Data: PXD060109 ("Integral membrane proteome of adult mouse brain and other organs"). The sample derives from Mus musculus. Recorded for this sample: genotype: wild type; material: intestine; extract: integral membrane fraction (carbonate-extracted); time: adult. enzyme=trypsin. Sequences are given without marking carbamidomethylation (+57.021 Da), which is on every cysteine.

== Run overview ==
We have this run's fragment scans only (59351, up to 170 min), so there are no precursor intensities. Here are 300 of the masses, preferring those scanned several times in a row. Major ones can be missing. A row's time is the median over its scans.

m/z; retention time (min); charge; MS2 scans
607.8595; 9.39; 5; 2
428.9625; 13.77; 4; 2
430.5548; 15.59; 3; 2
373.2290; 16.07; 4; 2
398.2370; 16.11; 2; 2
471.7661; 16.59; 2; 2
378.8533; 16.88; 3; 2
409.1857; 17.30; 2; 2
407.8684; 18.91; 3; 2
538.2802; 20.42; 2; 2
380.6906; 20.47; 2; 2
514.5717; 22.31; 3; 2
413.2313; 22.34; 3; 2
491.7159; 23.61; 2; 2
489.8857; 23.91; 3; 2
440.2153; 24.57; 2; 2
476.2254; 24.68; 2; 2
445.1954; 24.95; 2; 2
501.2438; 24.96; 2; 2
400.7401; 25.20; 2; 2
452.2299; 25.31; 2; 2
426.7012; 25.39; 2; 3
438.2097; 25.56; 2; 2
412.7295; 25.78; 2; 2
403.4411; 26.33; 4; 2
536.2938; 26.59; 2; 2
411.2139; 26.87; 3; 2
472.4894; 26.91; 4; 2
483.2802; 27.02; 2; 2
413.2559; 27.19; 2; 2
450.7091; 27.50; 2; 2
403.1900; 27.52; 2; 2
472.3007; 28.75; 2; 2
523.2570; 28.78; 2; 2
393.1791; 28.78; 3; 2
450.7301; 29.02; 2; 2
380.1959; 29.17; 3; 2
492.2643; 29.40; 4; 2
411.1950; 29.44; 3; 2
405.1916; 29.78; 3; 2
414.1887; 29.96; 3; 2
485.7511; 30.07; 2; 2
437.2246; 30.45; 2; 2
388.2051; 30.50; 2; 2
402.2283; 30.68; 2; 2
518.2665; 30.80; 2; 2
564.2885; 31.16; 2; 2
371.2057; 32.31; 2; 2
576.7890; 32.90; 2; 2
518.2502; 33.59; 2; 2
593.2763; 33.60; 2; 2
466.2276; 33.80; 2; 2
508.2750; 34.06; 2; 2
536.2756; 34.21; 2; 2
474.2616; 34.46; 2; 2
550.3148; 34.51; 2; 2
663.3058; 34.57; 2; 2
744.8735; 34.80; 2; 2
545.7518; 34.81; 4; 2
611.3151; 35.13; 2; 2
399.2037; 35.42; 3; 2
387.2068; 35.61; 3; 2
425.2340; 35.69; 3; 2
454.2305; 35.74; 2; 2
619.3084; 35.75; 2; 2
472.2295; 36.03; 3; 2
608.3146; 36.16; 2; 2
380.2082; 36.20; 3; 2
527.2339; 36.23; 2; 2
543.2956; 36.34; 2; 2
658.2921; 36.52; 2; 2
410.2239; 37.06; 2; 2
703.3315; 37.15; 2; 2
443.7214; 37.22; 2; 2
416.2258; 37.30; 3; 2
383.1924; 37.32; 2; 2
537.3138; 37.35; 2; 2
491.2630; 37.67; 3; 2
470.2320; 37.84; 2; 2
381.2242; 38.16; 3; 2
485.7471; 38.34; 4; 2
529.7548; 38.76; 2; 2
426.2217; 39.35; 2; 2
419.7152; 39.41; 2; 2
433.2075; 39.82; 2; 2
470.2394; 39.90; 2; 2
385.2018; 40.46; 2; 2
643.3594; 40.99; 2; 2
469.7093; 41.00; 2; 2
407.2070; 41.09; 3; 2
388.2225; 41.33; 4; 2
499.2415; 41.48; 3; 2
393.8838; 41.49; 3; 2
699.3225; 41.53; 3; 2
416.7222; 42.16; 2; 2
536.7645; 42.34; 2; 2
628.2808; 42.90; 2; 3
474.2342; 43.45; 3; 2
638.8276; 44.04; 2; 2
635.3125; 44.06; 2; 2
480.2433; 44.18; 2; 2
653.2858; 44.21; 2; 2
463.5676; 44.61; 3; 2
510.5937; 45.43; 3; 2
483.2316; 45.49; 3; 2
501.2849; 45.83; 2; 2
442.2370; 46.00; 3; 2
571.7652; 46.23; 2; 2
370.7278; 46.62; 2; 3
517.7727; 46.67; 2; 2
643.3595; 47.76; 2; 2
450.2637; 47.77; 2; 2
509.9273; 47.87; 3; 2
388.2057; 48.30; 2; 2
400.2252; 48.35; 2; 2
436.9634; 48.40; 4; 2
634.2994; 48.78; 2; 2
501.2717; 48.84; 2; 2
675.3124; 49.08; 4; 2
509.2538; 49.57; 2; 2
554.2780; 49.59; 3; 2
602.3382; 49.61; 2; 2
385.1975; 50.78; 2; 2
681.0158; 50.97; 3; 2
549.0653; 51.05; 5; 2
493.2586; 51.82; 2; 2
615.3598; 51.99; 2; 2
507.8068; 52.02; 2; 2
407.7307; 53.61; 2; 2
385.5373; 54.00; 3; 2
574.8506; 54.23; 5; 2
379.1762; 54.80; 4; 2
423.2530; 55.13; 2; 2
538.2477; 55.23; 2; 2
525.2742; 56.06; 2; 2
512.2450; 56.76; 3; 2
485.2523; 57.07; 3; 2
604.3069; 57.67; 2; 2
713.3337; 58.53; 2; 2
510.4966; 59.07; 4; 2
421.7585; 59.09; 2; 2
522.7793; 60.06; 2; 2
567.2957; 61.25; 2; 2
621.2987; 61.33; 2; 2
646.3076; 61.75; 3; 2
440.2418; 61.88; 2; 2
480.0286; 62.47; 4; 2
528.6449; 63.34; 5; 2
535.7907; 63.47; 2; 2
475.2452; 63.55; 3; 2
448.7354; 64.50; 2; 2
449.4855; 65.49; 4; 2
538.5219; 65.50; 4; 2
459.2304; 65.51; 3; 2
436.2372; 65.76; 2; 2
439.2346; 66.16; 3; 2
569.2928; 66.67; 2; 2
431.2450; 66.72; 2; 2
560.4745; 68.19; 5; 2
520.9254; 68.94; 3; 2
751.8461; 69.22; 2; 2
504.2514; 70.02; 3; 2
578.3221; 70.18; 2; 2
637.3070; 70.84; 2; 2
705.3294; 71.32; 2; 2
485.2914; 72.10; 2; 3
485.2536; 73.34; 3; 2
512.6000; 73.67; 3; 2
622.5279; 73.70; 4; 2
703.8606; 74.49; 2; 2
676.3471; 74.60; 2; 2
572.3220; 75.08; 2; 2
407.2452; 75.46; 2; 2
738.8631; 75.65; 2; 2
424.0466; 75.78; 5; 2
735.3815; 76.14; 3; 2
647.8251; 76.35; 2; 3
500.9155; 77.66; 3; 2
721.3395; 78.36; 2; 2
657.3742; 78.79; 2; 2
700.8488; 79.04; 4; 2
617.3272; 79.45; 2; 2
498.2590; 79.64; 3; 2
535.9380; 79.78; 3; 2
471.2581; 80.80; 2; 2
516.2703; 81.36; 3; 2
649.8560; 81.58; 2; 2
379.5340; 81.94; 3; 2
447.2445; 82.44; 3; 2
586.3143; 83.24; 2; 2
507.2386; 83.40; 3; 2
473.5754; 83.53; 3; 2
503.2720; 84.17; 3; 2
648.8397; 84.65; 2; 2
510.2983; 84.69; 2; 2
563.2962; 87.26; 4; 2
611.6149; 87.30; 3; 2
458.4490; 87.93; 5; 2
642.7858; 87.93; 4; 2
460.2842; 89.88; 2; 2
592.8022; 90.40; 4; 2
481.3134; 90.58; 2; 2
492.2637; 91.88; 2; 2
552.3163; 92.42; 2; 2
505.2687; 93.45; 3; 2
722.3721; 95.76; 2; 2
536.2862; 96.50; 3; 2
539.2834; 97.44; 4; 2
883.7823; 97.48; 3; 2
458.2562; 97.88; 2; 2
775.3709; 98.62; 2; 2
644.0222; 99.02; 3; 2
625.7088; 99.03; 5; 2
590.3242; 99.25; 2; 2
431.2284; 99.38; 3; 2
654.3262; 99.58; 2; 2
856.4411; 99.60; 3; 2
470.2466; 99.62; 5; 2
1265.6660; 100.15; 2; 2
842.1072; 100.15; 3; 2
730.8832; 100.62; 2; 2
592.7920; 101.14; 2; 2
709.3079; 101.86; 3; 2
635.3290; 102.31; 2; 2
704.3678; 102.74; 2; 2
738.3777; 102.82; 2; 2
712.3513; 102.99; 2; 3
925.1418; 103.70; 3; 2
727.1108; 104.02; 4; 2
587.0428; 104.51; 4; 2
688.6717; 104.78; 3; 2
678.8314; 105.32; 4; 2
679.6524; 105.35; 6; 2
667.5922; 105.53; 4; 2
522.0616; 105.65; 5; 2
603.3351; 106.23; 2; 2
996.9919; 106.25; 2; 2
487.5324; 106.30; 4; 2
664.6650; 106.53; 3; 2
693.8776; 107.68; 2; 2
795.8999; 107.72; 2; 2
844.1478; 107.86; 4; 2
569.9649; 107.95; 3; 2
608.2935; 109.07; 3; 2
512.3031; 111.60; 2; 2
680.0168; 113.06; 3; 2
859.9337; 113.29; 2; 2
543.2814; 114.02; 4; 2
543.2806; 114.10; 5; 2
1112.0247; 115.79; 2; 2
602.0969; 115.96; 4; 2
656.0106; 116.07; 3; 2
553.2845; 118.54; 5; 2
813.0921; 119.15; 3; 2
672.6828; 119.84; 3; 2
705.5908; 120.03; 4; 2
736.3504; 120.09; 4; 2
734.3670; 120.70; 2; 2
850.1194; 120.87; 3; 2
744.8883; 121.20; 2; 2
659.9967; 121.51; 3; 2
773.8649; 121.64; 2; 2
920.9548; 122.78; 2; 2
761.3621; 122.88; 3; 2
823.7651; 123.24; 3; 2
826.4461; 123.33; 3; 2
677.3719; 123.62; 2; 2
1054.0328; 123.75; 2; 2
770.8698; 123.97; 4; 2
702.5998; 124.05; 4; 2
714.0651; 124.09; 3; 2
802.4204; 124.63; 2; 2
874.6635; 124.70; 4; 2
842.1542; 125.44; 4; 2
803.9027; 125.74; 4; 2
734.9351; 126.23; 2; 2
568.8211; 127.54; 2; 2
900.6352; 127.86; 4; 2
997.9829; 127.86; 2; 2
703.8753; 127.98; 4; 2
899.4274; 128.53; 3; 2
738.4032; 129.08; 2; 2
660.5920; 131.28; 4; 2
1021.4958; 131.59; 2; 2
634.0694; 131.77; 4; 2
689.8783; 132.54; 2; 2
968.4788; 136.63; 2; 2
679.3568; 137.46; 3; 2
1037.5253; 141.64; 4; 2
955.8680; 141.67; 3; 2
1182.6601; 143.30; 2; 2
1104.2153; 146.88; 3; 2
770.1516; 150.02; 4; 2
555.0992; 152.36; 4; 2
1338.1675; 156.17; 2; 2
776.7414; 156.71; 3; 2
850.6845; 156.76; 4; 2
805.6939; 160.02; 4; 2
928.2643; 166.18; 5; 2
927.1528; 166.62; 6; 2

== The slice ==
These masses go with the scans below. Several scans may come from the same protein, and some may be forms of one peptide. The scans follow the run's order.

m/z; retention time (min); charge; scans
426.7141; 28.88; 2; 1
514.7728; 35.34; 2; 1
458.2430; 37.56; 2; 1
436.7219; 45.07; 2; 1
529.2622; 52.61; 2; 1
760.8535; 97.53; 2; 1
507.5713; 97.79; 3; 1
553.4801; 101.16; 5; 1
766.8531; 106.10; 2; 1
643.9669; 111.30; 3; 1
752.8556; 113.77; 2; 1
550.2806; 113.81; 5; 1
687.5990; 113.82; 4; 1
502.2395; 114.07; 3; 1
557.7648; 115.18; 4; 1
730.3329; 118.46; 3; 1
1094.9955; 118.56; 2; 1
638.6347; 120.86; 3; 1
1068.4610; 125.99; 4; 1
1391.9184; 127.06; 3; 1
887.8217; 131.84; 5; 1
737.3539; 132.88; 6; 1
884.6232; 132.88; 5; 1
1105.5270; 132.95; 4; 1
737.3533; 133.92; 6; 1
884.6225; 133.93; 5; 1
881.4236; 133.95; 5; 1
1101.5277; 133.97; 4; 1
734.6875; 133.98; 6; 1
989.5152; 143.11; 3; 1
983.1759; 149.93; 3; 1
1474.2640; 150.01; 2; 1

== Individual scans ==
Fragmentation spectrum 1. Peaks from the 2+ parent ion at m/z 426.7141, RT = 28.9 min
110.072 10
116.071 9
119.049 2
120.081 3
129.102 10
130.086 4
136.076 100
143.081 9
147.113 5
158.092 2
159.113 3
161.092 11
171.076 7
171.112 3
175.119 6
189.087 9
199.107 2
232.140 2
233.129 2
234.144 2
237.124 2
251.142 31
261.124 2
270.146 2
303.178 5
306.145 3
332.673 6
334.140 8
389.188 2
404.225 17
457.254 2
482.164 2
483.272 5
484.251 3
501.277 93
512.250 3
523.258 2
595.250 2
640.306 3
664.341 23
Sequence: STYPTAGR
Confidence: very high
Annotated peaks:
| m/z | ion |
|---|---|
| 136.076 | immonium Y |
| 158.092 | y1-NH3 |
| 161.092 | a2 |
| 171.076 | b2-H2O |
| 171.112 | internal-PT-CO |
| 175.119 | y1 |
| 189.087 | b2 |
| 199.107 | internal-PT |
| 232.140 | y2 |
| 233.129 | internal-YP-CO |
| 251.142 | y5++ |
| 261.124 | internal-YP |
| 270.146 | internal-PTA |
| 303.178 | y3 |
| 332.673 | y6++ |
| 334.140 | b3-H2O |
| 404.225 | y4 |
| 483.272 | y5-H2O |
| 484.251 | y5-NH3 |
| 501.277 | y5 |
| 664.341 | y6 |

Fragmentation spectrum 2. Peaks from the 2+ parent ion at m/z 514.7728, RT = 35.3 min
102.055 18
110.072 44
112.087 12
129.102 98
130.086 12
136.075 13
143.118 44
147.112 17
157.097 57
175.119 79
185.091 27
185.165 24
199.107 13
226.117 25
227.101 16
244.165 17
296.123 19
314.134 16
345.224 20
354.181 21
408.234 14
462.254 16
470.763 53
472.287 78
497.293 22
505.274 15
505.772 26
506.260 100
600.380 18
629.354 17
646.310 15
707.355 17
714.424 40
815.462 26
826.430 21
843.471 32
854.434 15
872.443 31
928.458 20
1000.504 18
Sequence: RNEGLHFR
Confidence: high
Annotated peaks:
| m/z | ion |
|---|---|
| 102.055 | immonium E |
| 110.072 | immonium H |
| 112.087 | immonium R-NH3 |
| 175.119 | y1 |
| 354.181 | b6++ |
| 505.772 | precursor-H2O++ |
| 506.260 | precursor-NH3++ |
| 629.354 | y5 |
| 707.355 | b6 |
| 826.430 | a7 |
| 854.434 | b7 |
| 872.443 | y7 |

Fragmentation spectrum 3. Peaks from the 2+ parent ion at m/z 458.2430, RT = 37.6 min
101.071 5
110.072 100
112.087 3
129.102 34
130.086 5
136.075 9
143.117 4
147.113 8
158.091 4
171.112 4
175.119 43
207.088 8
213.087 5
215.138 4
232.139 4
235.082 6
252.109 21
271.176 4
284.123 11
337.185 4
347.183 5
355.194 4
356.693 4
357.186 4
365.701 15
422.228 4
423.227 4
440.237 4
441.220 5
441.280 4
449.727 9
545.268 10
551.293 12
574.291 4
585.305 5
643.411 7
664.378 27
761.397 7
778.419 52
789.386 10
Sequence: HNIQFTR
Confidence: very high
Annotated peaks:
| m/z | ion |
|---|---|
| 101.071 | immonium Q |
| 110.072 | immonium H |
| 112.087 | immonium R-NH3 |
| 158.091 | y1-NH3 |
| 175.119 | y1 |
| 235.082 | b2-NH3 |
| 252.109 | b2 |
| 347.183 | b3-H2O |
| 449.727 | precursor-NH3++ |
| 551.293 | y4 |
| 664.378 | y5 |
| 761.397 | y6-NH3 |
| 778.419 | y6 |

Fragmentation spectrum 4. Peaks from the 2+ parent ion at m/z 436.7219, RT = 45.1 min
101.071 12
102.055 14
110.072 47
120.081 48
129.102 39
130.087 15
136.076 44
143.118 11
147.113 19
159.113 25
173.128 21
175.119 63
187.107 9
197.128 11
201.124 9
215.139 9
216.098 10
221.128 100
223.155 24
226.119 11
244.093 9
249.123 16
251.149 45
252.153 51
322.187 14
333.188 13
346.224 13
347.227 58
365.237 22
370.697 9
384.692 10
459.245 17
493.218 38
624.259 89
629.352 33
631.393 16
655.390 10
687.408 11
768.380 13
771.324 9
Sequence: NEGLHFR
Confidence: very high
Annotated peaks:
| m/z | ion |
|---|---|
| 102.055 | immonium E |
| 110.072 | immonium H |
| 120.081 | immonium F |
| 175.119 | y1 |
| 216.098 | a2 |
| 244.093 | b2 |
| 322.187 | y2 |
| 370.697 | y6-H2O++ |
| 459.245 | y3 |
| 629.352 | y5 |

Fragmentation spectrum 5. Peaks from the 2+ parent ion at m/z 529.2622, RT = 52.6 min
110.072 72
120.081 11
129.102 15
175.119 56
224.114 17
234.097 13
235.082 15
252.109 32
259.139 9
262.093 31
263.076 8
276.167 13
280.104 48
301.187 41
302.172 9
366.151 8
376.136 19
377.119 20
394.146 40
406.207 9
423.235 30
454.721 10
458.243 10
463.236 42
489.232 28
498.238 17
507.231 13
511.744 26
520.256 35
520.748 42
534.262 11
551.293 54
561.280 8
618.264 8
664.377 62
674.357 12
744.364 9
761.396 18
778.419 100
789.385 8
Relative to scan 3, this peptide measures about 142.04 Da heavier. Recurring here: scan 3's y1, y4, y5 and y6. Shifted by that mass: that scan's b2 to 394.146 (b3 here).
Sequence: (fo)-NHNIQFTR
Confidence: high
Annotated peaks:
| m/z | ion |
|---|---|
| 110.072 | immonium H |
| 120.081 | immonium F |
| 175.119 | y1 |
| 252.109 | a2 |
| 259.139 | y2-NH3 |
| 262.093 | b2-H2O |
| 263.076 | b2-NH3 |
| 276.167 | y2 |
| 280.104 | b2 |
| 366.151 | a3 |
| 376.136 | b3-H2O |
| 377.119 | b3-NH3 |
| 394.146 | b3 |
| 406.207 | y3-NH3 |
| 423.235 | y3 |
| 458.243 | y7++ |
| 507.231 | b4 |
| 520.256 | precursor-H2O++ |
| 520.748 | precursor-NH3++ |
| 534.262 | y4-NH3 |
| 551.293 | y4 |
| 618.264 | b5-NH3 |
| 664.377 | y5 |
| 761.396 | y6-NH3 |
| 778.419 | y6 |

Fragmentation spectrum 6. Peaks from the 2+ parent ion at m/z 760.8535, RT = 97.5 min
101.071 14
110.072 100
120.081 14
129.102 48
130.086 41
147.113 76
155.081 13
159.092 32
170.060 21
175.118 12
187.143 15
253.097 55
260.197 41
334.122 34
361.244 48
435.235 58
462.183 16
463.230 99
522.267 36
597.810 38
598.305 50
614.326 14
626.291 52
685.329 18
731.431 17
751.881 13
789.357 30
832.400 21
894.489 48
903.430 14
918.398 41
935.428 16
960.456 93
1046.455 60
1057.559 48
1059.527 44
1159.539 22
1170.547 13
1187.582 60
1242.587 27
Sequence: WM(ox)QVGAFYPYSR
Confidence: very high
Annotated peaks:
| m/z | ion |
|---|---|
| 101.071 | immonium Q |
| 120.081 | immonium F |
| 159.092 | immonium W |
| 175.118 | y1 |
| 334.122 | b2 |
| 462.183 | b3 |
| 522.267 | y4 |
| 685.329 | y5 |
| 832.400 | y6 |
| 903.430 | y7 |
| 960.456 | y8 |
| 1059.527 | y9 |
| 1170.547 | y10-NH3 |
| 1187.582 | y10 |

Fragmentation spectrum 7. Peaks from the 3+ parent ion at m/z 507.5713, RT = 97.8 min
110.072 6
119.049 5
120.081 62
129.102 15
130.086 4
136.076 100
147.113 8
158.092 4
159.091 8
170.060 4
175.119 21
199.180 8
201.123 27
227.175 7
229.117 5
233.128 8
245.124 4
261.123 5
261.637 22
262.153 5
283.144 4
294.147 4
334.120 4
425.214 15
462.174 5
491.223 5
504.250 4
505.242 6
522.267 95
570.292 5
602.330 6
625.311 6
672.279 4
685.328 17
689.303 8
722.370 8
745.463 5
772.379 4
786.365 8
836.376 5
The same neutral mass as scan 6, at another charge and at about the same time. Recurring here: scan 6's b2, b3, y1, y4 and y5.
Sequence: WM(ox)QVGAFYPYSR
Confidence: very high
Annotated peaks:
| m/z | ion |
|---|---|
| 120.081 | immonium F |
| 136.076 | immonium Y |
| 158.092 | y1-NH3 |
| 159.091 | immonium W |
| 175.119 | y1 |
| 233.128 | internal-YP-CO |
| 245.124 | y2-NH3 |
| 261.123 | internal-YP |
| 261.637 | y4++ |
| 262.153 | y2 |
| 334.120 | b2 |
| 425.214 | y3 |
| 462.174 | b3 |
| 504.250 | y4-H2O |
| 505.242 | y4-NH3 |
| 522.267 | y4 |
| 625.311 | b6-CH4SO |
| 672.279 | b6-NH3 |
| 685.328 | y5 |
| 689.303 | b6 |
| 772.379 | b7-CH4SO |
| 836.376 | b7 |

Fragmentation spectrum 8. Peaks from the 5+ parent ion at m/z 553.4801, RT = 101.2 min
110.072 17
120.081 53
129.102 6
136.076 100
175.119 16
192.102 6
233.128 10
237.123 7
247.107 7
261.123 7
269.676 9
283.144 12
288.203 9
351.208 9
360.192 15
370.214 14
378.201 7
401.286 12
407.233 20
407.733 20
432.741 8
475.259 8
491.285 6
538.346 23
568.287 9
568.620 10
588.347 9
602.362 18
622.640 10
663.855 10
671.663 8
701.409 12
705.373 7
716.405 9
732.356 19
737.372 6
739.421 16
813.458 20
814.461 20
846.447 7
Sequence: YTLLPYFYTQM(ox)HEAHIHGGTVIR
Confidence: very high
Annotated peaks:
| m/z | ion |
|---|---|
| 110.072 | immonium H |
| 120.081 | immonium F |
| 136.076 | immonium Y |
| 175.119 | y1 |
| 233.128 | internal-PY-CO |
| 237.123 | a2 |
| 247.107 | b2-H2O |
| 261.123 | internal-PY |
| 288.203 | y2 |
| 360.192 | b3-H2O |
| 370.214 | y7++ |
| 378.201 | b3 |
| 491.285 | b4 |
| 568.287 | y15+++ |
| 568.620 | y15+++ 13C |
| 602.362 | y6 |
| 622.640 | y16+++ |
| 663.855 | y12++ |
| 671.663 | y17+++ |
| 705.373 | y13-CH4SO++ |
| 737.372 | y13++ |
| 739.421 | y7 |

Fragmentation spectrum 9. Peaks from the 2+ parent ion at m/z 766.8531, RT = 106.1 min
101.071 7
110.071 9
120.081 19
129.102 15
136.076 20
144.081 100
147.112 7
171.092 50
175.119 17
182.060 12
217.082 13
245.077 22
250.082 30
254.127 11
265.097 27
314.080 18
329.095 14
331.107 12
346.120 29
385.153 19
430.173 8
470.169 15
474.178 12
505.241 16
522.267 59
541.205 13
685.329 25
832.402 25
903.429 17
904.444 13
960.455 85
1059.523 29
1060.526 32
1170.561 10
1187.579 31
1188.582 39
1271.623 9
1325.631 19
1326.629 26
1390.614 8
Relative to scan 6, the neutral mass is about 12.00 Da heavier. The peaks in common include that scan's y1, y4, y5, y6, y7, y8, y9 and y10. Moved by the same mass: that scan's b2 to 346.120, b3 to 474.178.
Sequence: (fo)-WMQVGAFYPYSR
Confidence: moderate
Annotated peaks:
| m/z | ion |
|---|---|
| 101.071 | immonium Q |
| 120.081 | immonium F |
| 136.076 | immonium Y |
| 175.119 | y1 |
| 346.120 | b2 |
| 474.178 | b3 |
| 505.241 | y4-NH3 |
| 522.267 | y4 |
| 685.329 | y5 |
| 832.402 | y6 |
| 903.429 | y7 |
| 960.455 | y8 |
| 1059.523 | y9 |
| 1060.526 | y9 13C |
| 1170.561 | y10-NH3 |
| 1187.579 | y10 |
| 1188.582 | y10 13C |

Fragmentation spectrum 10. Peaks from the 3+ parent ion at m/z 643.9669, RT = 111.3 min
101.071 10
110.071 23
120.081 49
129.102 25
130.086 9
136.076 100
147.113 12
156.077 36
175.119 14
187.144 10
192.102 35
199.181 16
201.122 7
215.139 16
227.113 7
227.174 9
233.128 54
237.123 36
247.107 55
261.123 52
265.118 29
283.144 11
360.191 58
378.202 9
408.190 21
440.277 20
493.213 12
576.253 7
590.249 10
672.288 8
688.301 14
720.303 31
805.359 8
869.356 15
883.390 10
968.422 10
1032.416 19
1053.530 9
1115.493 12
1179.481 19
Sequence: YTLLPYFYTQM(ox)HEAH
Confidence: very high
Annotated peaks:
| m/z | ion |
|---|---|
| 101.071 | immonium Q |
| 110.071 | immonium H |
| 120.081 | immonium F |
| 136.076 | immonium Y |
| 156.077 | y1 |
| 187.144 | internal-TL-CO |
| 199.181 | internal-LL-CO |
| 215.139 | internal-TL |
| 227.113 | y2 |
| 227.174 | internal-LL |
| 233.128 | internal-PY-CO |
| 237.123 | a2 |
| 247.107 | y4++ |
| 261.123 | internal-PY |
| 265.118 | b2 |
| 360.191 | b3-H2O |
| 378.202 | b3 |
| 408.190 | internal-PYF |
| 493.213 | y4 |
| 576.253 | y5-CH4SO |
| 590.249 | y9++ |
| 688.301 | y11-CH4SO++ |
| 720.303 | y11++ |
| 805.359 | y7-CH4SO |
| 869.356 | y7 |
| 968.422 | y8-CH4SO |
| 1032.416 | y8 |
| 1115.493 | y9-CH4SO |
| 1179.481 | y9 |

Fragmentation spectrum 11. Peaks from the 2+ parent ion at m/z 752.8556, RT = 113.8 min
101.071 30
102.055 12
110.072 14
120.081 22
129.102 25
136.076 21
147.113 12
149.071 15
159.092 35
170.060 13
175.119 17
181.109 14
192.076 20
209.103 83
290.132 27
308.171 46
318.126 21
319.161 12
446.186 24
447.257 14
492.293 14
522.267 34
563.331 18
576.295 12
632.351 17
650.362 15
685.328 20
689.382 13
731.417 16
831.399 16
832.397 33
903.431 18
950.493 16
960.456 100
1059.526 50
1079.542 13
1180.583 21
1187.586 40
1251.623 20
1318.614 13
Relative to scan 7, this peptide measures about 16.00 Da lighter. Recurring here: that scan's y1, y4 and y5. Shifted by that mass: that scan's b2 to 318.126, b3 to 446.186.
Sequence: WMQVGAFYPYSR
Confidence: very high
Annotated peaks:
| m/z | ion |
|---|---|
| 101.071 | immonium Q |
| 120.081 | immonium F |
| 136.076 | immonium Y |
| 159.092 | immonium W |
| 175.119 | y1 |
| 290.132 | a2 |
| 318.126 | b2 |
| 446.186 | b3 |
| 522.267 | y4 |
| 685.328 | y5 |
| 832.397 | y6 |
| 903.431 | y7 |
| 960.456 | y8 |
| 1059.526 | y9 |
| 1187.586 | y10 |
| 1318.614 | y11 |
Likely co-fragmented peptide: AHVLAASVEQATENFLEKGDK (3+), giving y1 147.113, b2 209.103, b3 308.171, y3 319.161, y4 447.257, b5 492.293, b6 563.331, y5 576.295, b7 650.362, y6 689.382, y8 950.493, y9 1079.542, y10 1180.583, y11 1251.623

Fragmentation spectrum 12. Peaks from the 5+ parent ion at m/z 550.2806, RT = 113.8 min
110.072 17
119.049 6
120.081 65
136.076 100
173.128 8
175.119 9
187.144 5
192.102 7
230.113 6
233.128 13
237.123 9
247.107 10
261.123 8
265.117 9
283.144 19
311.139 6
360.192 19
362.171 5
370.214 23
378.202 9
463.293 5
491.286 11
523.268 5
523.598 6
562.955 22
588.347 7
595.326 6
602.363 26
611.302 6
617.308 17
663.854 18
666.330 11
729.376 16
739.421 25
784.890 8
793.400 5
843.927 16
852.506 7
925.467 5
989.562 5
Relative to scan 8, the neutral mass is about 16.00 Da lighter. Recurring here: scan 8's b3, b4, y1, y6, y7, y7++ and y12++. Moved by the same mass, divided by the ion's charge: that scan's y13++ to 729.376, y15+++ to 562.955, y16+++ to 617.308, y17+++ to 666.330.
Sequence: YTLLPYFYTQMHEAHIHGGTVIR
Confidence: very high
Annotated peaks:
| m/z | ion |
|---|---|
| 110.072 | immonium H |
| 120.081 | immonium F |
| 136.076 | immonium Y |
| 175.119 | y1 |
| 230.113 | internal-TQ |
| 233.128 | internal-PY-CO |
| 237.123 | a2 |
| 247.107 | b2-H2O |
| 261.123 | internal-PY |
| 265.117 | b2 |
| 283.144 | internal-YF-CO |
| 311.139 | internal-YF |
| 360.192 | b3-H2O |
| 370.214 | y7++ |
| 378.202 | b3 |
| 463.293 | a4 |
| 491.286 | b4 |
| 562.955 | y15+++ |
| 595.326 | y11++ |
| 602.363 | y6 |
| 617.308 | y16+++ |
| 663.854 | y12++ |
| 666.330 | y17+++ |
| 729.376 | y13++ |
| 739.421 | y7 |
| 784.890 | y14-NH3++ |
| 793.400 | y14++ |
| 843.927 | y15++ |
| 852.506 | y8 |
| 925.467 | y16++ |
| 989.562 | y9 |

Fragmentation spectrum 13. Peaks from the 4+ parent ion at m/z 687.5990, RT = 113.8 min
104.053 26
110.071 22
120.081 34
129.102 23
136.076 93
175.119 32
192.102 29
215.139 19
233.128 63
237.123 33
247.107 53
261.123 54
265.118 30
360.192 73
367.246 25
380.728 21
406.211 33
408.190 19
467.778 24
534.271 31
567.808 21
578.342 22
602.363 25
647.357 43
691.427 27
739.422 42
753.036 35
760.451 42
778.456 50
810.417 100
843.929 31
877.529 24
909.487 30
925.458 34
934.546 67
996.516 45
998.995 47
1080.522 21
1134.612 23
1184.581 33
Same neutral mass as scan 12, in a different charge state and at about the same time. Shared peaks include that scan's b2, y1, y6, y7, y15++ and y16++.
Sequence: YTLLPYFYTQMHEAHIHGGTVIR
Confidence: high
Annotated peaks:
| m/z | ion |
|---|---|
| 104.053 | immonium M |
| 110.071 | immonium H |
| 120.081 | immonium F |
| 136.076 | immonium Y |
| 175.119 | y1 |
| 215.139 | internal-TL |
| 233.128 | internal-PY-CO |
| 237.123 | a2 |
| 247.107 | b2-H2O |
| 261.123 | internal-PY |
| 265.118 | b2 |
| 360.192 | b3-H2O |
| 408.190 | internal-PYF |
| 602.363 | y6 |
| 739.422 | y7 |
| 753.036 | y19+++ |
| 843.929 | y15++ |
| 925.458 | y16++ |
| 998.995 | y17++ |
| 1080.522 | y18++ |

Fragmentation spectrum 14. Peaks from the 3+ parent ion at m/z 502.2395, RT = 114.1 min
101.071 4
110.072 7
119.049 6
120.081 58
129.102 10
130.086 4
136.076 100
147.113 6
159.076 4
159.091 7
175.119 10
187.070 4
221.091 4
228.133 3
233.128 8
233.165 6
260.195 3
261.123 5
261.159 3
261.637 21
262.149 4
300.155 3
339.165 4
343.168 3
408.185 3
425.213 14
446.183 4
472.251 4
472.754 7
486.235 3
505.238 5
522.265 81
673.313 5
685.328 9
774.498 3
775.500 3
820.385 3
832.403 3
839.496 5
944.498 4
Same neutral mass as scan 11, in a different charge state and at about the same time. The peaks in common include scan 11's b3, y1, y4, y5 and y6.
Sequence: WMQVGAFYPYSR
Confidence: very high
Annotated peaks:
| m/z | ion |
|---|---|
| 101.071 | immonium Q |
| 120.081 | immonium F |
| 136.076 | immonium Y |
| 159.091 | immonium W |
| 175.119 | y1 |
| 228.133 | internal-QV |
| 233.128 | internal-YP-CO |
| 261.123 | internal-YP |
| 261.637 | y4++ |
| 262.149 | y2 |
| 343.168 | y5++ |
| 408.185 | y3-NH3 |
| 425.213 | y3 |
| 446.183 | b3 |
| 505.238 | y4-NH3 |
| 522.265 | y4 |
| 673.313 | b6 |
| 685.328 | y5 |
| 820.385 | b7 |
| 832.403 | y6 |

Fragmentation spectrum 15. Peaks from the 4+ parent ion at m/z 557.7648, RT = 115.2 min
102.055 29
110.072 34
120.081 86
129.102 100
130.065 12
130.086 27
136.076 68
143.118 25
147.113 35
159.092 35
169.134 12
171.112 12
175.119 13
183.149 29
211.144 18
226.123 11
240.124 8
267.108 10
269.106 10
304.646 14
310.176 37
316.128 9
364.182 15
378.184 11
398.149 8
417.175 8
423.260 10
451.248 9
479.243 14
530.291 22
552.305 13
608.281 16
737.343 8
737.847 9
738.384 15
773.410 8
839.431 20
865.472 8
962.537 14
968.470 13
Sequence: PLMHEFFDDKETWEIYK
Confidence: very high
Annotated peaks:
| m/z | ion |
|---|---|
| 102.055 | immonium E |
| 110.072 | immonium H |
| 120.081 | immonium F |
| 129.102 | y1-H2O |
| 130.086 | y1-NH3 |
| 136.076 | immonium Y |
| 147.113 | y1 |
| 159.092 | immonium W |
| 183.149 | a2 |
| 211.144 | b2 |
| 240.124 | b4++ |
| 267.108 | internal-HE |
| 269.106 | internal-MH |
| 304.646 | b5++ |
| 310.176 | y2 |
| 316.128 | internal-WE |
| 378.184 | b6++ |
| 398.149 | internal-MHE |
| 417.175 | internal-ETW |
| 423.260 | y3 |
| 451.248 | a4 |
| 479.243 | b4 |
| 552.305 | y4 |
| 608.281 | b5 |
| 737.343 | y11++ |
| 737.847 | y11++ 13C |
| 738.384 | y5 |
| 839.431 | y6 |
| 968.470 | y7 |

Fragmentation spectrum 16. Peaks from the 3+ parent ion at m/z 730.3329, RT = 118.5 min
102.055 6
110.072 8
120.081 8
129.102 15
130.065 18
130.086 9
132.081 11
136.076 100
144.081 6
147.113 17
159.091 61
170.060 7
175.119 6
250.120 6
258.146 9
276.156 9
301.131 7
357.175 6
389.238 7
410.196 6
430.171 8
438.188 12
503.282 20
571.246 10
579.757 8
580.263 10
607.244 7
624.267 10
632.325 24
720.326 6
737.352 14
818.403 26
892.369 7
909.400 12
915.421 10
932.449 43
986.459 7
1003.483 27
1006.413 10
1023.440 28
Sequence: WGGHWLGDNYANWENLEK
Confidence: very high
Annotated peaks:
| m/z | ion |
|---|---|
| 102.055 | immonium E |
| 110.072 | immonium H |
| 129.102 | y1-H2O |
| 130.086 | y1-NH3 |
| 136.076 | immonium Y |
| 147.113 | y1 |
| 159.091 | immonium W |
| 258.146 | y2-H2O |
| 276.156 | y2 |
| 301.131 | b3 |
| 357.175 | internal-ENL |
| 389.238 | y3 |
| 410.196 | a4 |
| 430.171 | internal-NWE |
| 438.188 | b4 |
| 503.282 | y4 |
| 624.267 | b5 |
| 632.325 | y5 |
| 737.352 | b6 |
| 818.403 | y6 |
| 892.369 | b15-NH3++ |
| 909.400 | b8 |
| 915.421 | y7-NH3 |
| 932.449 | y7 |
| 986.459 | y8-NH3 |
| 1003.483 | y8 |
| 1006.413 | b9-NH3 |
| 1023.440 | b9 |

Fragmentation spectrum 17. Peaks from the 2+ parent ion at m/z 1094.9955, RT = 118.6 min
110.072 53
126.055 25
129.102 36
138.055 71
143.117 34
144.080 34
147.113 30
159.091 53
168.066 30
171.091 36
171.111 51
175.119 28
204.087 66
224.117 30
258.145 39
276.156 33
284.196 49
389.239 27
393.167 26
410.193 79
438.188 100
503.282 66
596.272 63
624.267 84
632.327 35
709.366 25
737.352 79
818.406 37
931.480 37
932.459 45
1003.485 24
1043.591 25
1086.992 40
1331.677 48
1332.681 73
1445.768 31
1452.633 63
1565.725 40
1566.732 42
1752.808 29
The same neutral mass as scan 16, at another charge and at about the same time. The peaks in common include that scan's b6, y1, y2, y3, y4, y5, y6 and y8.
Sequence: WGGHWLGDNYANWENLEK
Confidence: very high
Annotated peaks:
| m/z | ion |
|---|---|
| 110.072 | immonium H |
| 129.102 | y1-H2O |
| 143.117 | internal-LG-CO |
| 147.113 | y1 |
| 159.091 | immonium W |
| 171.111 | internal-LG |
| 258.145 | y2-H2O |
| 276.156 | y2 |
| 389.239 | y3 |
| 410.193 | a4 |
| 438.188 | b4 |
| 503.282 | y4 |
| 596.272 | a5 |
| 624.267 | b5 |
| 632.327 | y5 |
| 737.352 | b6 |
| 818.406 | y6 |
| 1003.485 | y8 |
| 1452.633 | y12 |
| 1565.725 | y13 |
| 1566.732 | y13 13C |

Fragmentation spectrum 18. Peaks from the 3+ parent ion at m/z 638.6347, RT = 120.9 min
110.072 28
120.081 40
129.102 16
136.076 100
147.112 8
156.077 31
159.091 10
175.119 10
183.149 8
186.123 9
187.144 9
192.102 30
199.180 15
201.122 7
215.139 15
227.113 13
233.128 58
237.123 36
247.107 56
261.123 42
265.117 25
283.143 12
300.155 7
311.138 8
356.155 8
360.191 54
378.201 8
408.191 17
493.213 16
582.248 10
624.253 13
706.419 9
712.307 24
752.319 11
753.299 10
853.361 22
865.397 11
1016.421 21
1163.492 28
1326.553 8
Against scan 10, the neutral mass is about 16.00 Da lighter. The peaks in common include scan 10's b2, b3, y1, y2, y4 and y4++. Moved by the same mass, divided by the ion's charge: scan 10's y7 to 853.361, y8 to 1016.421, y9 to 1163.492, y9++ to 582.248, y11++ to 712.307.
Sequence: YTLLPYFYTQMHEAH
Confidence: very high
Annotated peaks:
| m/z | ion |
|---|---|
| 110.072 | immonium H |
| 120.081 | immonium F |
| 136.076 | immonium Y |
| 156.077 | y1 |
| 187.144 | internal-TL-CO |
| 215.139 | internal-TL |
| 227.113 | y2 |
| 233.128 | internal-PY-CO |
| 237.123 | a2 |
| 247.107 | y4++ |
| 261.123 | internal-PY |
| 265.117 | b2 |
| 283.143 | internal-YF-CO |
| 311.138 | internal-YF |
| 356.155 | y3 |
| 360.191 | b3-H2O |
| 378.201 | b3 |
| 408.191 | internal-PYF |
| 493.213 | y4 |
| 582.248 | y9++ |
| 624.253 | y5 |
| 712.307 | y11++ |
| 752.319 | y6 |
| 853.361 | y7 |
| 1016.421 | y8 |
| 1163.492 | y9 |
| 1326.553 | y10 |

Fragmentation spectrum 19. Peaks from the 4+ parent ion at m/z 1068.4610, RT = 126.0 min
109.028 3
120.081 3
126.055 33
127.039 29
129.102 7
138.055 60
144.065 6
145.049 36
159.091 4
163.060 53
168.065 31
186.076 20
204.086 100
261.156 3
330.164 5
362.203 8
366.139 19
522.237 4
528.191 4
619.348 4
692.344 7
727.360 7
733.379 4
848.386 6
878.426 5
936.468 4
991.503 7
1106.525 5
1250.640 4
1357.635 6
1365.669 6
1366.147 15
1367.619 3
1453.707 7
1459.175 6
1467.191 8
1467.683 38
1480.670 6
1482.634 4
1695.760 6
Sequence: MKFDGLWIDMNEPSSFVN(HexNAc2Hex7)GTVTNK
Confidence: high
Annotated peaks:
| m/z | ion |
|---|---|
| 120.081 | immonium F |
| 129.102 | y1-H2O |
| 138.055 | ox HexNAc fragment |
| 144.065 | ox HexNAc fragment |
| 159.091 | immonium W |
| 168.065 | ox HexNAc-2H2O |
| 186.076 | ox HexNAc-H2O |
| 204.086 | ox HexNAc |
| 261.156 | y2 |
| 362.203 | y3 |
| 366.139 | ox HexHexNAc |
| 522.237 | b4 |
| 528.191 | ox Hex2HexNAc |
| 619.348 | y6 |
| 692.344 | b6 |
| 733.379 | y7 |
| 878.426 | b7 |
| 991.503 | b8 |
| 1106.525 | b9 |
| 1250.640 | y12 |
| 1365.669 | Y0++ |
| 1467.191 | Y1++ |
| 1480.670 | b12 |

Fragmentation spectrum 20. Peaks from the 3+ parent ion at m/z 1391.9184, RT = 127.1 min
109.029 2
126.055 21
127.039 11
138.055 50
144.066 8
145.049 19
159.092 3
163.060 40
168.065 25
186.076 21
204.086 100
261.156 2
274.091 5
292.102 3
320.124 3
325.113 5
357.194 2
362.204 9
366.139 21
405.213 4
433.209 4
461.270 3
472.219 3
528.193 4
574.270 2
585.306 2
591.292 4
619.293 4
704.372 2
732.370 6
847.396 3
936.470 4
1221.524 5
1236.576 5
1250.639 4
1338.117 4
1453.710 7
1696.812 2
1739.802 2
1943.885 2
Sequence: unassigned

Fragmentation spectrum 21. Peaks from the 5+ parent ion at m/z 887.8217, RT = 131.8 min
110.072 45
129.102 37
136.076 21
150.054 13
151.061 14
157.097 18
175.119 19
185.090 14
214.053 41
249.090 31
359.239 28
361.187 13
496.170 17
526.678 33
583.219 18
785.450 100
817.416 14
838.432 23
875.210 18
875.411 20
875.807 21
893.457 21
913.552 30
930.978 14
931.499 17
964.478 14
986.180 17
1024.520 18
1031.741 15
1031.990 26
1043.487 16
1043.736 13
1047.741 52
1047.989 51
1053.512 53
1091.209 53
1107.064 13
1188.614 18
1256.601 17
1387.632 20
Sequence: TM(ox)CM(ox)ETEHILSDGSSVLHYDVHNLYGWSQVKPTLDALR
Confidence: low
Annotated peaks:
| m/z | ion |
|---|---|
| 110.072 | immonium H |
| 136.076 | immonium Y |
| 175.119 | y1 |
| 185.090 | b2-CH4SO |
| 249.090 | b2 |
| 359.239 | y3 |
| 526.678 | b8++ |
| 583.219 | b9++ |
| 785.450 | y7 |
| 913.552 | y8 |

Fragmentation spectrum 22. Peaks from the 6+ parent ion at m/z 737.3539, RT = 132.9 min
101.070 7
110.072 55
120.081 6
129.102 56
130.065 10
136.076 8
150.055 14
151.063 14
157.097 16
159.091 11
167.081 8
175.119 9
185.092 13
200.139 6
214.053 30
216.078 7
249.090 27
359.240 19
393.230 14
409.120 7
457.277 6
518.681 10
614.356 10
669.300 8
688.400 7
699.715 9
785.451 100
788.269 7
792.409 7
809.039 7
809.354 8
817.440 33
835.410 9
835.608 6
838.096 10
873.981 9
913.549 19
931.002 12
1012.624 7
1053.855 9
Sequence: TM(ox)CMETEHILSDGSSVLHYDVHNLYGWSQVKPTLDALR
Confidence: high
Annotated peaks:
| m/z | ion |
|---|---|
| 101.070 | immonium Q |
| 110.072 | immonium H |
| 136.076 | immonium Y |
| 159.091 | immonium W |
| 175.119 | y1 |
| 185.092 | b2-CH4SO |
| 249.090 | b2 |
| 359.240 | y3 |
| 393.230 | y7++ |
| 409.120 | b3 |
| 457.277 | y8++ |
| 518.681 | b8++ |
| 614.356 | y11++ |
| 688.400 | y6 |
| 699.715 | y18+++ |
| 785.451 | y7 |
| 792.409 | y20+++ |
| 817.440 | y14++ |
| 838.096 | y21+++ |
| 873.981 | y15++ |
| 913.549 | y8 |
| 931.002 | y16++ |
| 1012.624 | y9 |

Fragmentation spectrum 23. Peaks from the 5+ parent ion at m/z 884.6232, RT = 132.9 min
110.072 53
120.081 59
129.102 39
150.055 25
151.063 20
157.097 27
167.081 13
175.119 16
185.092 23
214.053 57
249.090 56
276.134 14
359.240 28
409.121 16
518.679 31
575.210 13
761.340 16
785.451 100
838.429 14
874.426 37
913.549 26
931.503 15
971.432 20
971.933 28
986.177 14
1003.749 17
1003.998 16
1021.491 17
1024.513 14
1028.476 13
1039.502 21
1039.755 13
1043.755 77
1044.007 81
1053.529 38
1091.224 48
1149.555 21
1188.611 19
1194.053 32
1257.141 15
Same neutral mass as scan 22, at another charge and at about the same time. The peaks in common include scan 22's b2, b3, b8++, y1, y3, y7 and y8.
Sequence: TM(ox)CMETEHILSDGSSVLHYDVHNLYGWSQVKPTLDALR
Confidence: low
Annotated peaks:
| m/z | ion |
|---|---|
| 110.072 | immonium H |
| 175.119 | y1 |
| 185.092 | b2-CH4SO |
| 249.090 | b2 |
| 359.240 | y3 |
| 409.121 | b3 |
| 518.679 | b8++ |
| 785.451 | y7 |
| 913.549 | y8 |
Likely co-fragmented peptide: FRCPEALFQPSFLGMESCGIHETTFNSIMK (4+), giving b6 761.340, b7 874.426, b8 1021.491, b9 1149.555

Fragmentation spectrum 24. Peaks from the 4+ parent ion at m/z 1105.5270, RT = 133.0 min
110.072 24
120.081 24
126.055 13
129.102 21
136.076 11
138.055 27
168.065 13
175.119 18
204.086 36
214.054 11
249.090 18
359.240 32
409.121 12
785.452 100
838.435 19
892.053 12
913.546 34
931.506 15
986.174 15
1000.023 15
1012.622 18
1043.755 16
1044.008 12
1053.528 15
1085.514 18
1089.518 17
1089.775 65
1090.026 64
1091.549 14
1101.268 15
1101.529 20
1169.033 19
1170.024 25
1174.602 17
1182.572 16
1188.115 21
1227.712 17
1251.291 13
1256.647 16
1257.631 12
The same neutral mass as scan 22, at another charge and at about the same time. Recurring here: that scan's b2, b3, y1, y3, y7, y8 and y9.
Sequence: TM(ox)CMETEHILSDGSSVLHYDVHNLYGWSQVKPTLDALR
Confidence: high
Annotated peaks:
| m/z | ion |
|---|---|
| 110.072 | immonium H |
| 136.076 | immonium Y |
| 175.119 | y1 |
| 249.090 | b2 |
| 359.240 | y3 |
| 409.121 | b3 |
| 785.452 | y7 |
| 913.546 | y8 |
| 1012.622 | y9 |
| 1101.268 | precursor-NH3++++ |
| 1101.529 | precursor-NH3++++ 13C |
| 1188.115 | y20++ |
| 1227.712 | y11 |
| 1256.647 | y21++ |

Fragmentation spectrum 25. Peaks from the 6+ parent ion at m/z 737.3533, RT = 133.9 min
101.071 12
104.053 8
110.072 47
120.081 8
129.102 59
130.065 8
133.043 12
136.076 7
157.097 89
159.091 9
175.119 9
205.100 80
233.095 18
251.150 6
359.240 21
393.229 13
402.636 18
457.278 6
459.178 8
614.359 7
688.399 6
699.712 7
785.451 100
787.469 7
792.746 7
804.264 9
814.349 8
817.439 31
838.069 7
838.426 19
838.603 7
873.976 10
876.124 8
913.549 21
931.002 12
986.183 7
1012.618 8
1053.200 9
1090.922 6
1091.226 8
Same neutral mass as scan 24, at another charge. A modification may sit on another residue here, which would move the fragments between the two sites. Recurring here: scan 24's y1, y3, y7, y8 and y9.
Sequence: TMCM(ox)ETEHILSDGSSVLHYDVHNLYGWSQVKPTLDALR
Confidence: high
Annotated peaks:
| m/z | ion |
|---|---|
| 101.071 | immonium Q |
| 104.053 | immonium M |
| 110.072 | immonium H |
| 133.043 | immonium C(cam) |
| 136.076 | immonium Y |
| 159.091 | immonium W |
| 175.119 | y1 |
| 205.100 | a2 |
| 233.095 | b2 |
| 251.150 | internal-HI |
| 359.240 | y3 |
| 393.229 | y7++ |
| 457.278 | y8++ |
| 614.359 | y11++ |
| 688.399 | y6 |
| 699.712 | y18+++ |
| 785.451 | y7 |
| 817.439 | y14++ |
| 873.976 | y15++ |
| 913.549 | y8 |
| 931.002 | y16++ |
| 1012.618 | y9 |
| 1053.200 | y28+++ |

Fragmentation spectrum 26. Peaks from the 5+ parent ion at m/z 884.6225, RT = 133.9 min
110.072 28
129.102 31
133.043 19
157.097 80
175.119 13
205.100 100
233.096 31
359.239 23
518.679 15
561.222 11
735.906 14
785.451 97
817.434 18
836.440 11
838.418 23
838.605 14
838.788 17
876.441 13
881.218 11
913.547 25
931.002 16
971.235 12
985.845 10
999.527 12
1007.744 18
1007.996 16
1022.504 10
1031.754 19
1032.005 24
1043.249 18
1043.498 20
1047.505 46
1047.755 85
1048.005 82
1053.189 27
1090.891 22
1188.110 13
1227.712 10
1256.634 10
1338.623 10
The same neutral mass as scan 25, at another charge and at about the same time. The peaks in common include scan 25's b2, y1, y3, y7, y8, y14++, y16++ and y28+++.
Sequence: TMCM(ox)ETEHILSDGSSVLHYDVHNLYGWSQVKPTLDALR
Confidence: high
Next best: TM(ox)CMETEHILSDGSSVLHYDVHNLYGWSQVKPTLDALR [very low]
Annotated peaks for the first candidate:
| m/z | ion |
|---|---|
| 110.072 | immonium H |
| 133.043 | immonium C(cam) |
| 175.119 | y1 |
| 205.100 | a2 |
| 233.096 | b2 |
| 359.239 | y3 |
| 518.679 | b8++ |
| 735.906 | y13++ |
| 785.451 | y7 |
| 817.434 | y14++ |
| 881.218 | precursor-NH3^5 |
| 913.547 | y8 |
| 931.002 | y16++ |
| 985.845 | y26+++ |
| 999.527 | y17++ |
| 1053.189 | y28+++ |
| 1090.891 | y29+++ |
| 1188.110 | y20++ |
| 1227.712 | y11 |
| 1256.634 | y21++ |

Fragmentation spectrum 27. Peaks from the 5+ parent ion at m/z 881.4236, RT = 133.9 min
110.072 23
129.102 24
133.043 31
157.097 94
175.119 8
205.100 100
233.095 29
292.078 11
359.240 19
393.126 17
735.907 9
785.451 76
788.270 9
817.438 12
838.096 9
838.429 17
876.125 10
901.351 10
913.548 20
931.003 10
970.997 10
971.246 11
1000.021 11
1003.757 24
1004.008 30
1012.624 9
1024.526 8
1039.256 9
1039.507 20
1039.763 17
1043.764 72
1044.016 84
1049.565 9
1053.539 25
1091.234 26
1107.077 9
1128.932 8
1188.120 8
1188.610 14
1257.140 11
Relative to scan 26, this peptide measures about 15.99 Da lighter. Recurring here: that scan's y1, y3, y7, y8, y13++, y14++, y16++ and y20++.
Sequence: TMCMETEHILSDGSSVLHYDVHNLYGWSQVKPTLDALR
Confidence: high
Annotated peaks:
| m/z | ion |
|---|---|
| 110.072 | immonium H |
| 133.043 | immonium C(cam) |
| 175.119 | y1 |
| 205.100 | a2 |
| 233.095 | b2 |
| 359.240 | y3 |
| 393.126 | b3 |
| 735.907 | y13++ |
| 785.451 | y7 |
| 817.438 | y14++ |
| 838.096 | y21+++ |
| 838.429 | y21+++ 13C |
| 913.548 | y8 |
| 931.003 | y16++ |
| 1012.624 | y9 |
| 1188.120 | y20++ |

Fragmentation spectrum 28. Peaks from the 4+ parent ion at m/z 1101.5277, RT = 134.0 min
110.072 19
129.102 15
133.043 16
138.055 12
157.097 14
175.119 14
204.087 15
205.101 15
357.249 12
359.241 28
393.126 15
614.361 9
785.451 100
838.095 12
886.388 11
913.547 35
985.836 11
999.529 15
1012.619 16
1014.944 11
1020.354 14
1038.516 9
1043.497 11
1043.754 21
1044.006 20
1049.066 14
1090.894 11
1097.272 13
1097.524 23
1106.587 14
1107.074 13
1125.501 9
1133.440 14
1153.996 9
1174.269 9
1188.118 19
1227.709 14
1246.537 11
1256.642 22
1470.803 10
Same neutral mass as scan 27, in a different charge state and at about the same time. Recurring here: scan 27's b3, y1, y3, y7, y8, y9, y20++ and y21+++.
Sequence: TMCMETEHILSDGSSVLHYDVHNLYGWSQVKPTLDALR
Confidence: very high
Annotated peaks:
| m/z | ion |
|---|---|
| 110.072 | immonium H |
| 133.043 | immonium C(cam) |
| 175.119 | y1 |
| 205.101 | a2 |
| 359.241 | y3 |
| 393.126 | b3 |
| 614.361 | y11++ |
| 785.451 | y7 |
| 838.095 | y21+++ |
| 886.388 | b23+++ |
| 913.547 | y8 |
| 985.836 | y26+++ |
| 999.529 | y17++ |
| 1012.619 | y9 |
| 1014.944 | b18++ |
| 1020.354 | b8 |
| 1049.066 | y18++ |
| 1090.894 | y29+++ |
| 1097.272 | precursor-NH3++++ |
| 1097.524 | precursor-NH3++++ 13C |
| 1106.587 | y19++ |
| 1133.440 | b9 |
| 1153.996 | b20++ |
| 1174.269 | y31+++ |
| 1188.118 | y20++ |
| 1227.709 | y11 |
| 1246.537 | b10 |
| 1256.642 | y21++ |
| 1470.803 | y13 |

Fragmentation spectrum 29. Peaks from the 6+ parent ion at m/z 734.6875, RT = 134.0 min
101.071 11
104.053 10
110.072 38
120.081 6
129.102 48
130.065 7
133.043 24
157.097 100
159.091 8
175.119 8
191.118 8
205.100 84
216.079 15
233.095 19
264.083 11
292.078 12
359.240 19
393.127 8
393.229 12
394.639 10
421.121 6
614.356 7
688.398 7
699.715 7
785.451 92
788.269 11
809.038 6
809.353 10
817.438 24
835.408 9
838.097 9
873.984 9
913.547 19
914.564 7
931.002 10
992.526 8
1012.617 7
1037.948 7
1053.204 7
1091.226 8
The same neutral mass as scan 27, in a different charge state and at about the same time. The peaks in common include scan 27's y1, y3, y7, y8, y9, y14++, y16++ and y21+++.
Sequence: TMCMETEHILSDGSSVLHYDVHNLYGWSQVKPTLDALR
Confidence: high
Annotated peaks:
| m/z | ion |
|---|---|
| 101.071 | immonium Q |
| 104.053 | immonium M |
| 110.072 | immonium H |
| 133.043 | immonium C(cam) |
| 159.091 | immonium W |
| 175.119 | y1 |
| 205.100 | a2 |
| 233.095 | b2 |
| 264.083 | internal-MC-CO |
| 292.078 | internal-MC |
| 359.240 | y3 |
| 393.127 | b3 |
| 393.229 | y7++ |
| 421.121 | internal-CME |
| 614.356 | y11++ |
| 688.398 | y6 |
| 699.715 | y18+++ |
| 785.451 | y7 |
| 817.438 | y14++ |
| 838.097 | y21+++ |
| 873.984 | y15++ |
| 913.547 | y8 |
| 931.002 | y16++ |
| 1012.617 | y9 |
| 1053.204 | y28+++ |

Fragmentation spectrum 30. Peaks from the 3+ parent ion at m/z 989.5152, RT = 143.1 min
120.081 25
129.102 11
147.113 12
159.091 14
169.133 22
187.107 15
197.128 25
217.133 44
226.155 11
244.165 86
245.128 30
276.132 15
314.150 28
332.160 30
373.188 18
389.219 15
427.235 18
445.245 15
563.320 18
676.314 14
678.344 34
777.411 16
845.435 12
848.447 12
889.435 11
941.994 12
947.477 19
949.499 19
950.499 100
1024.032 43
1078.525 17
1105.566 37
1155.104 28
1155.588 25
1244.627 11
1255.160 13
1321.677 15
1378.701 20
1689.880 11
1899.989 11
Sequence: QFLWGPAFMVTPVIGPFQTAVN(deam)GYVPK isolated at M+1
Confidence: high
Annotated peaks:
| m/z | ion |
|---|---|
| 120.081 | immonium F |
| 129.102 | y1-H2O |
| 147.113 | y1 |
| 159.091 | immonium W |
| 226.155 | y2-H2O |
| 244.165 | y2 |
| 276.132 | b2 |
| 373.188 | internal-PFQ |
| 389.219 | b3 |
| 563.320 | y5 |
| 678.344 | y6 |
| 777.411 | y7 |
| 848.447 | y8 |
| 947.477 | b8 |
| 949.499 | y9 |
| 950.499 | y9 13C |
| 1078.525 | b9 |
| 1321.677 | y12 |
| 1378.701 | y13 |

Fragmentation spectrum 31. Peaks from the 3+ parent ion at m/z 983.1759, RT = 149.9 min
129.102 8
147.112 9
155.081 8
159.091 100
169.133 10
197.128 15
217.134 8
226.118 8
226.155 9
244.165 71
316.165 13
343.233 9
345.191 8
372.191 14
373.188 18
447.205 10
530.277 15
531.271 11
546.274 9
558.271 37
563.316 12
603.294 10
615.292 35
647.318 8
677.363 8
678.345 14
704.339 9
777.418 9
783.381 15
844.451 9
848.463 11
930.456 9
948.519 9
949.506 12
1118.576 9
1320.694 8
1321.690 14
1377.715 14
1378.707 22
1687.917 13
Sequence: (pyro)-QFLWGPAFMVTPVIGPFQTAVNGYVPK
Confidence: very high
Annotated peaks:
| m/z | ion |
|---|---|
| 129.102 | y1-H2O |
| 147.112 | y1 |
| 155.081 | internal-GP |
| 159.091 | immonium W |
| 169.133 | internal-PV-CO |
| 197.128 | internal-PV |
| 226.118 | internal-GPA |
| 226.155 | y2-H2O |
| 244.165 | y2 |
| 316.165 | internal-PAF |
| 343.233 | y3 |
| 372.191 | b3 |
| 373.188 | internal-PFQ |
| 447.205 | internal-PAFM |
| 530.277 | y10-NH3++ |
| 546.274 | internal-PAFMV |
| 558.271 | b4 |
| 563.316 | y5 |
| 615.292 | b5 |
| 647.318 | internal-PAFMVT |
| 677.363 | y6 |
| 783.381 | b7 |
| 930.456 | b8 |
| 948.519 | y9 |
| 1320.694 | y12 |
| 1377.715 | y13 |
| 1378.707 | y13 13C |

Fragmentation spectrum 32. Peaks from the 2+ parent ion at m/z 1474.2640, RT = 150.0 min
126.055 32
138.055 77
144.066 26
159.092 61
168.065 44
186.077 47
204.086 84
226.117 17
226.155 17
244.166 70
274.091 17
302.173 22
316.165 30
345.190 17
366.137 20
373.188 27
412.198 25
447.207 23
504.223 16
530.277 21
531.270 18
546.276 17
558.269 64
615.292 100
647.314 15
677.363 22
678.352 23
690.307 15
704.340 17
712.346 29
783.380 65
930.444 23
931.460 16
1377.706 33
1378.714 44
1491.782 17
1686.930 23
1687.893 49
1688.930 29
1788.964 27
Same neutral mass as scan 31, at another charge and at about the same time. The peaks in common include that scan's b4, b5, b7, b8, y2, y6 and y13.
Sequence: (pyro)-QFLWGPAFMVTPVIGPFQTAVNGYVPK
Confidence: high
Annotated peaks:
| m/z | ion |
|---|---|
| 159.092 | immonium W |
| 226.117 | internal-GPA |
| 226.155 | y2-H2O |
| 244.166 | y2 |
| 316.165 | internal-PAF |
| 373.188 | internal-PFQ |
| 412.198 | internal-WGPA |
| 447.207 | internal-PAFM |
| 530.277 | a4 |
| 546.276 | internal-PAFMV |
| 558.269 | b4 |
| 615.292 | b5 |
| 677.363 | y6 |
| 712.346 | b6 |
| 783.380 | b7 |
| 930.444 | b8 |
| 1377.706 | y13 |
| 1378.714 | y13 13C |
| 1686.930 | y16 |

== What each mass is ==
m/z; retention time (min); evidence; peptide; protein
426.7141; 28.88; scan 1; STYPTAGR; Sis
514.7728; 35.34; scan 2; RNEGLHFR; Sis
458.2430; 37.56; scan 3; HNIQFTR; Sis
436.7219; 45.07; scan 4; NEGLHFR; Sis
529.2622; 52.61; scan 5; (fo)-NHNIQFTR; Sis
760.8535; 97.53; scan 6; WM(ox)QVGAFYPYSR; Sis
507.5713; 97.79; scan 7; WM(ox)QVGAFYPYSR; Sis
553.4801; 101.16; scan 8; YTLLPYFYTQM(ox)HEAHIHGGTVIR; Sis
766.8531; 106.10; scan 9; (fo)-WMQVGAFYPYSR (uncertain); Sis, if the peptide is right
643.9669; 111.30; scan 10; YTLLPYFYTQM(ox)HEAH; Sis
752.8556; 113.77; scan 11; WMQVGAFYPYSR; Sis
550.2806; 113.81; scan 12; YTLLPYFYTQMHEAHIHGGTVIR; Sis
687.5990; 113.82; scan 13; YTLLPYFYTQMHEAHIHGGTVIR; Sis
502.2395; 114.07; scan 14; WMQVGAFYPYSR; Sis
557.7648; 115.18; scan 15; PLMHEFFDDKETWEIYK; Sis
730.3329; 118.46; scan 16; WGGHWLGDNYANWENLEK; Sis
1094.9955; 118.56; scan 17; WGGHWLGDNYANWENLEK; Sis
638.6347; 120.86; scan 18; YTLLPYFYTQMHEAH; Sis
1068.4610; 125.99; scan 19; MKFDGLWIDMNEPSSFVN(HexNAc2Hex7)GTVTNK; Sis
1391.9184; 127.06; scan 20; unlabelled; -
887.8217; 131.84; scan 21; TM(ox)CM(ox)ETEHILSDGSSVLHYDVHNLYGWSQVKPTLDALR (uncertain); Sis, if the peptide is right
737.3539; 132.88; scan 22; TM(ox)CMETEHILSDGSSVLHYDVHNLYGWSQVKPTLDALR; Sis
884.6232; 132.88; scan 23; TM(ox)CMETEHILSDGSSVLHYDVHNLYGWSQVKPTLDALR (uncertain); Sis, if the peptide is right
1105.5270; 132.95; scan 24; TM(ox)CMETEHILSDGSSVLHYDVHNLYGWSQVKPTLDALR; Sis
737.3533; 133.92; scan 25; TMCM(ox)ETEHILSDGSSVLHYDVHNLYGWSQVKPTLDALR; Sis
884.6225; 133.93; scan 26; TMCM(ox)ETEHILSDGSSVLHYDVHNLYGWSQVKPTLDALR (site uncertain); Sis
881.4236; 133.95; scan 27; TMCMETEHILSDGSSVLHYDVHNLYGWSQVKPTLDALR; Sis
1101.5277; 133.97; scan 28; TMCMETEHILSDGSSVLHYDVHNLYGWSQVKPTLDALR; Sis
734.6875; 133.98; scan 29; TMCMETEHILSDGSSVLHYDVHNLYGWSQVKPTLDALR; Sis
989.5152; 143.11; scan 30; QFLWGPAFMVTPVIGPFQTAVN(deam)GYVPK isolated at M+1; Sis
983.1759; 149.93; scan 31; (pyro)-QFLWGPAFMVTPVIGPFQTAVNGYVPK; Sis
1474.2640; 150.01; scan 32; (pyro)-QFLWGPAFMVTPVIGPFQTAVNGYVPK; Sis

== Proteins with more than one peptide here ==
- Scans 1, 2, 3, 4, 5, 6, 7, 8, 10, 11, 12, 13, 14, 15, 16, 17, 18, 19, 22, 24, 25, 26, 27, 28, 29, 30, 31 and 32: 13 peptides of Sucrase-isomaltase, intestinal (Sis, F8VQM5). These scans cover residues 1377-1400, 1418-1463, 1476-1501, 1536-1555 and 1578-1644 of its 1818 residues. Scans 9, 21 and 23 may belong here too.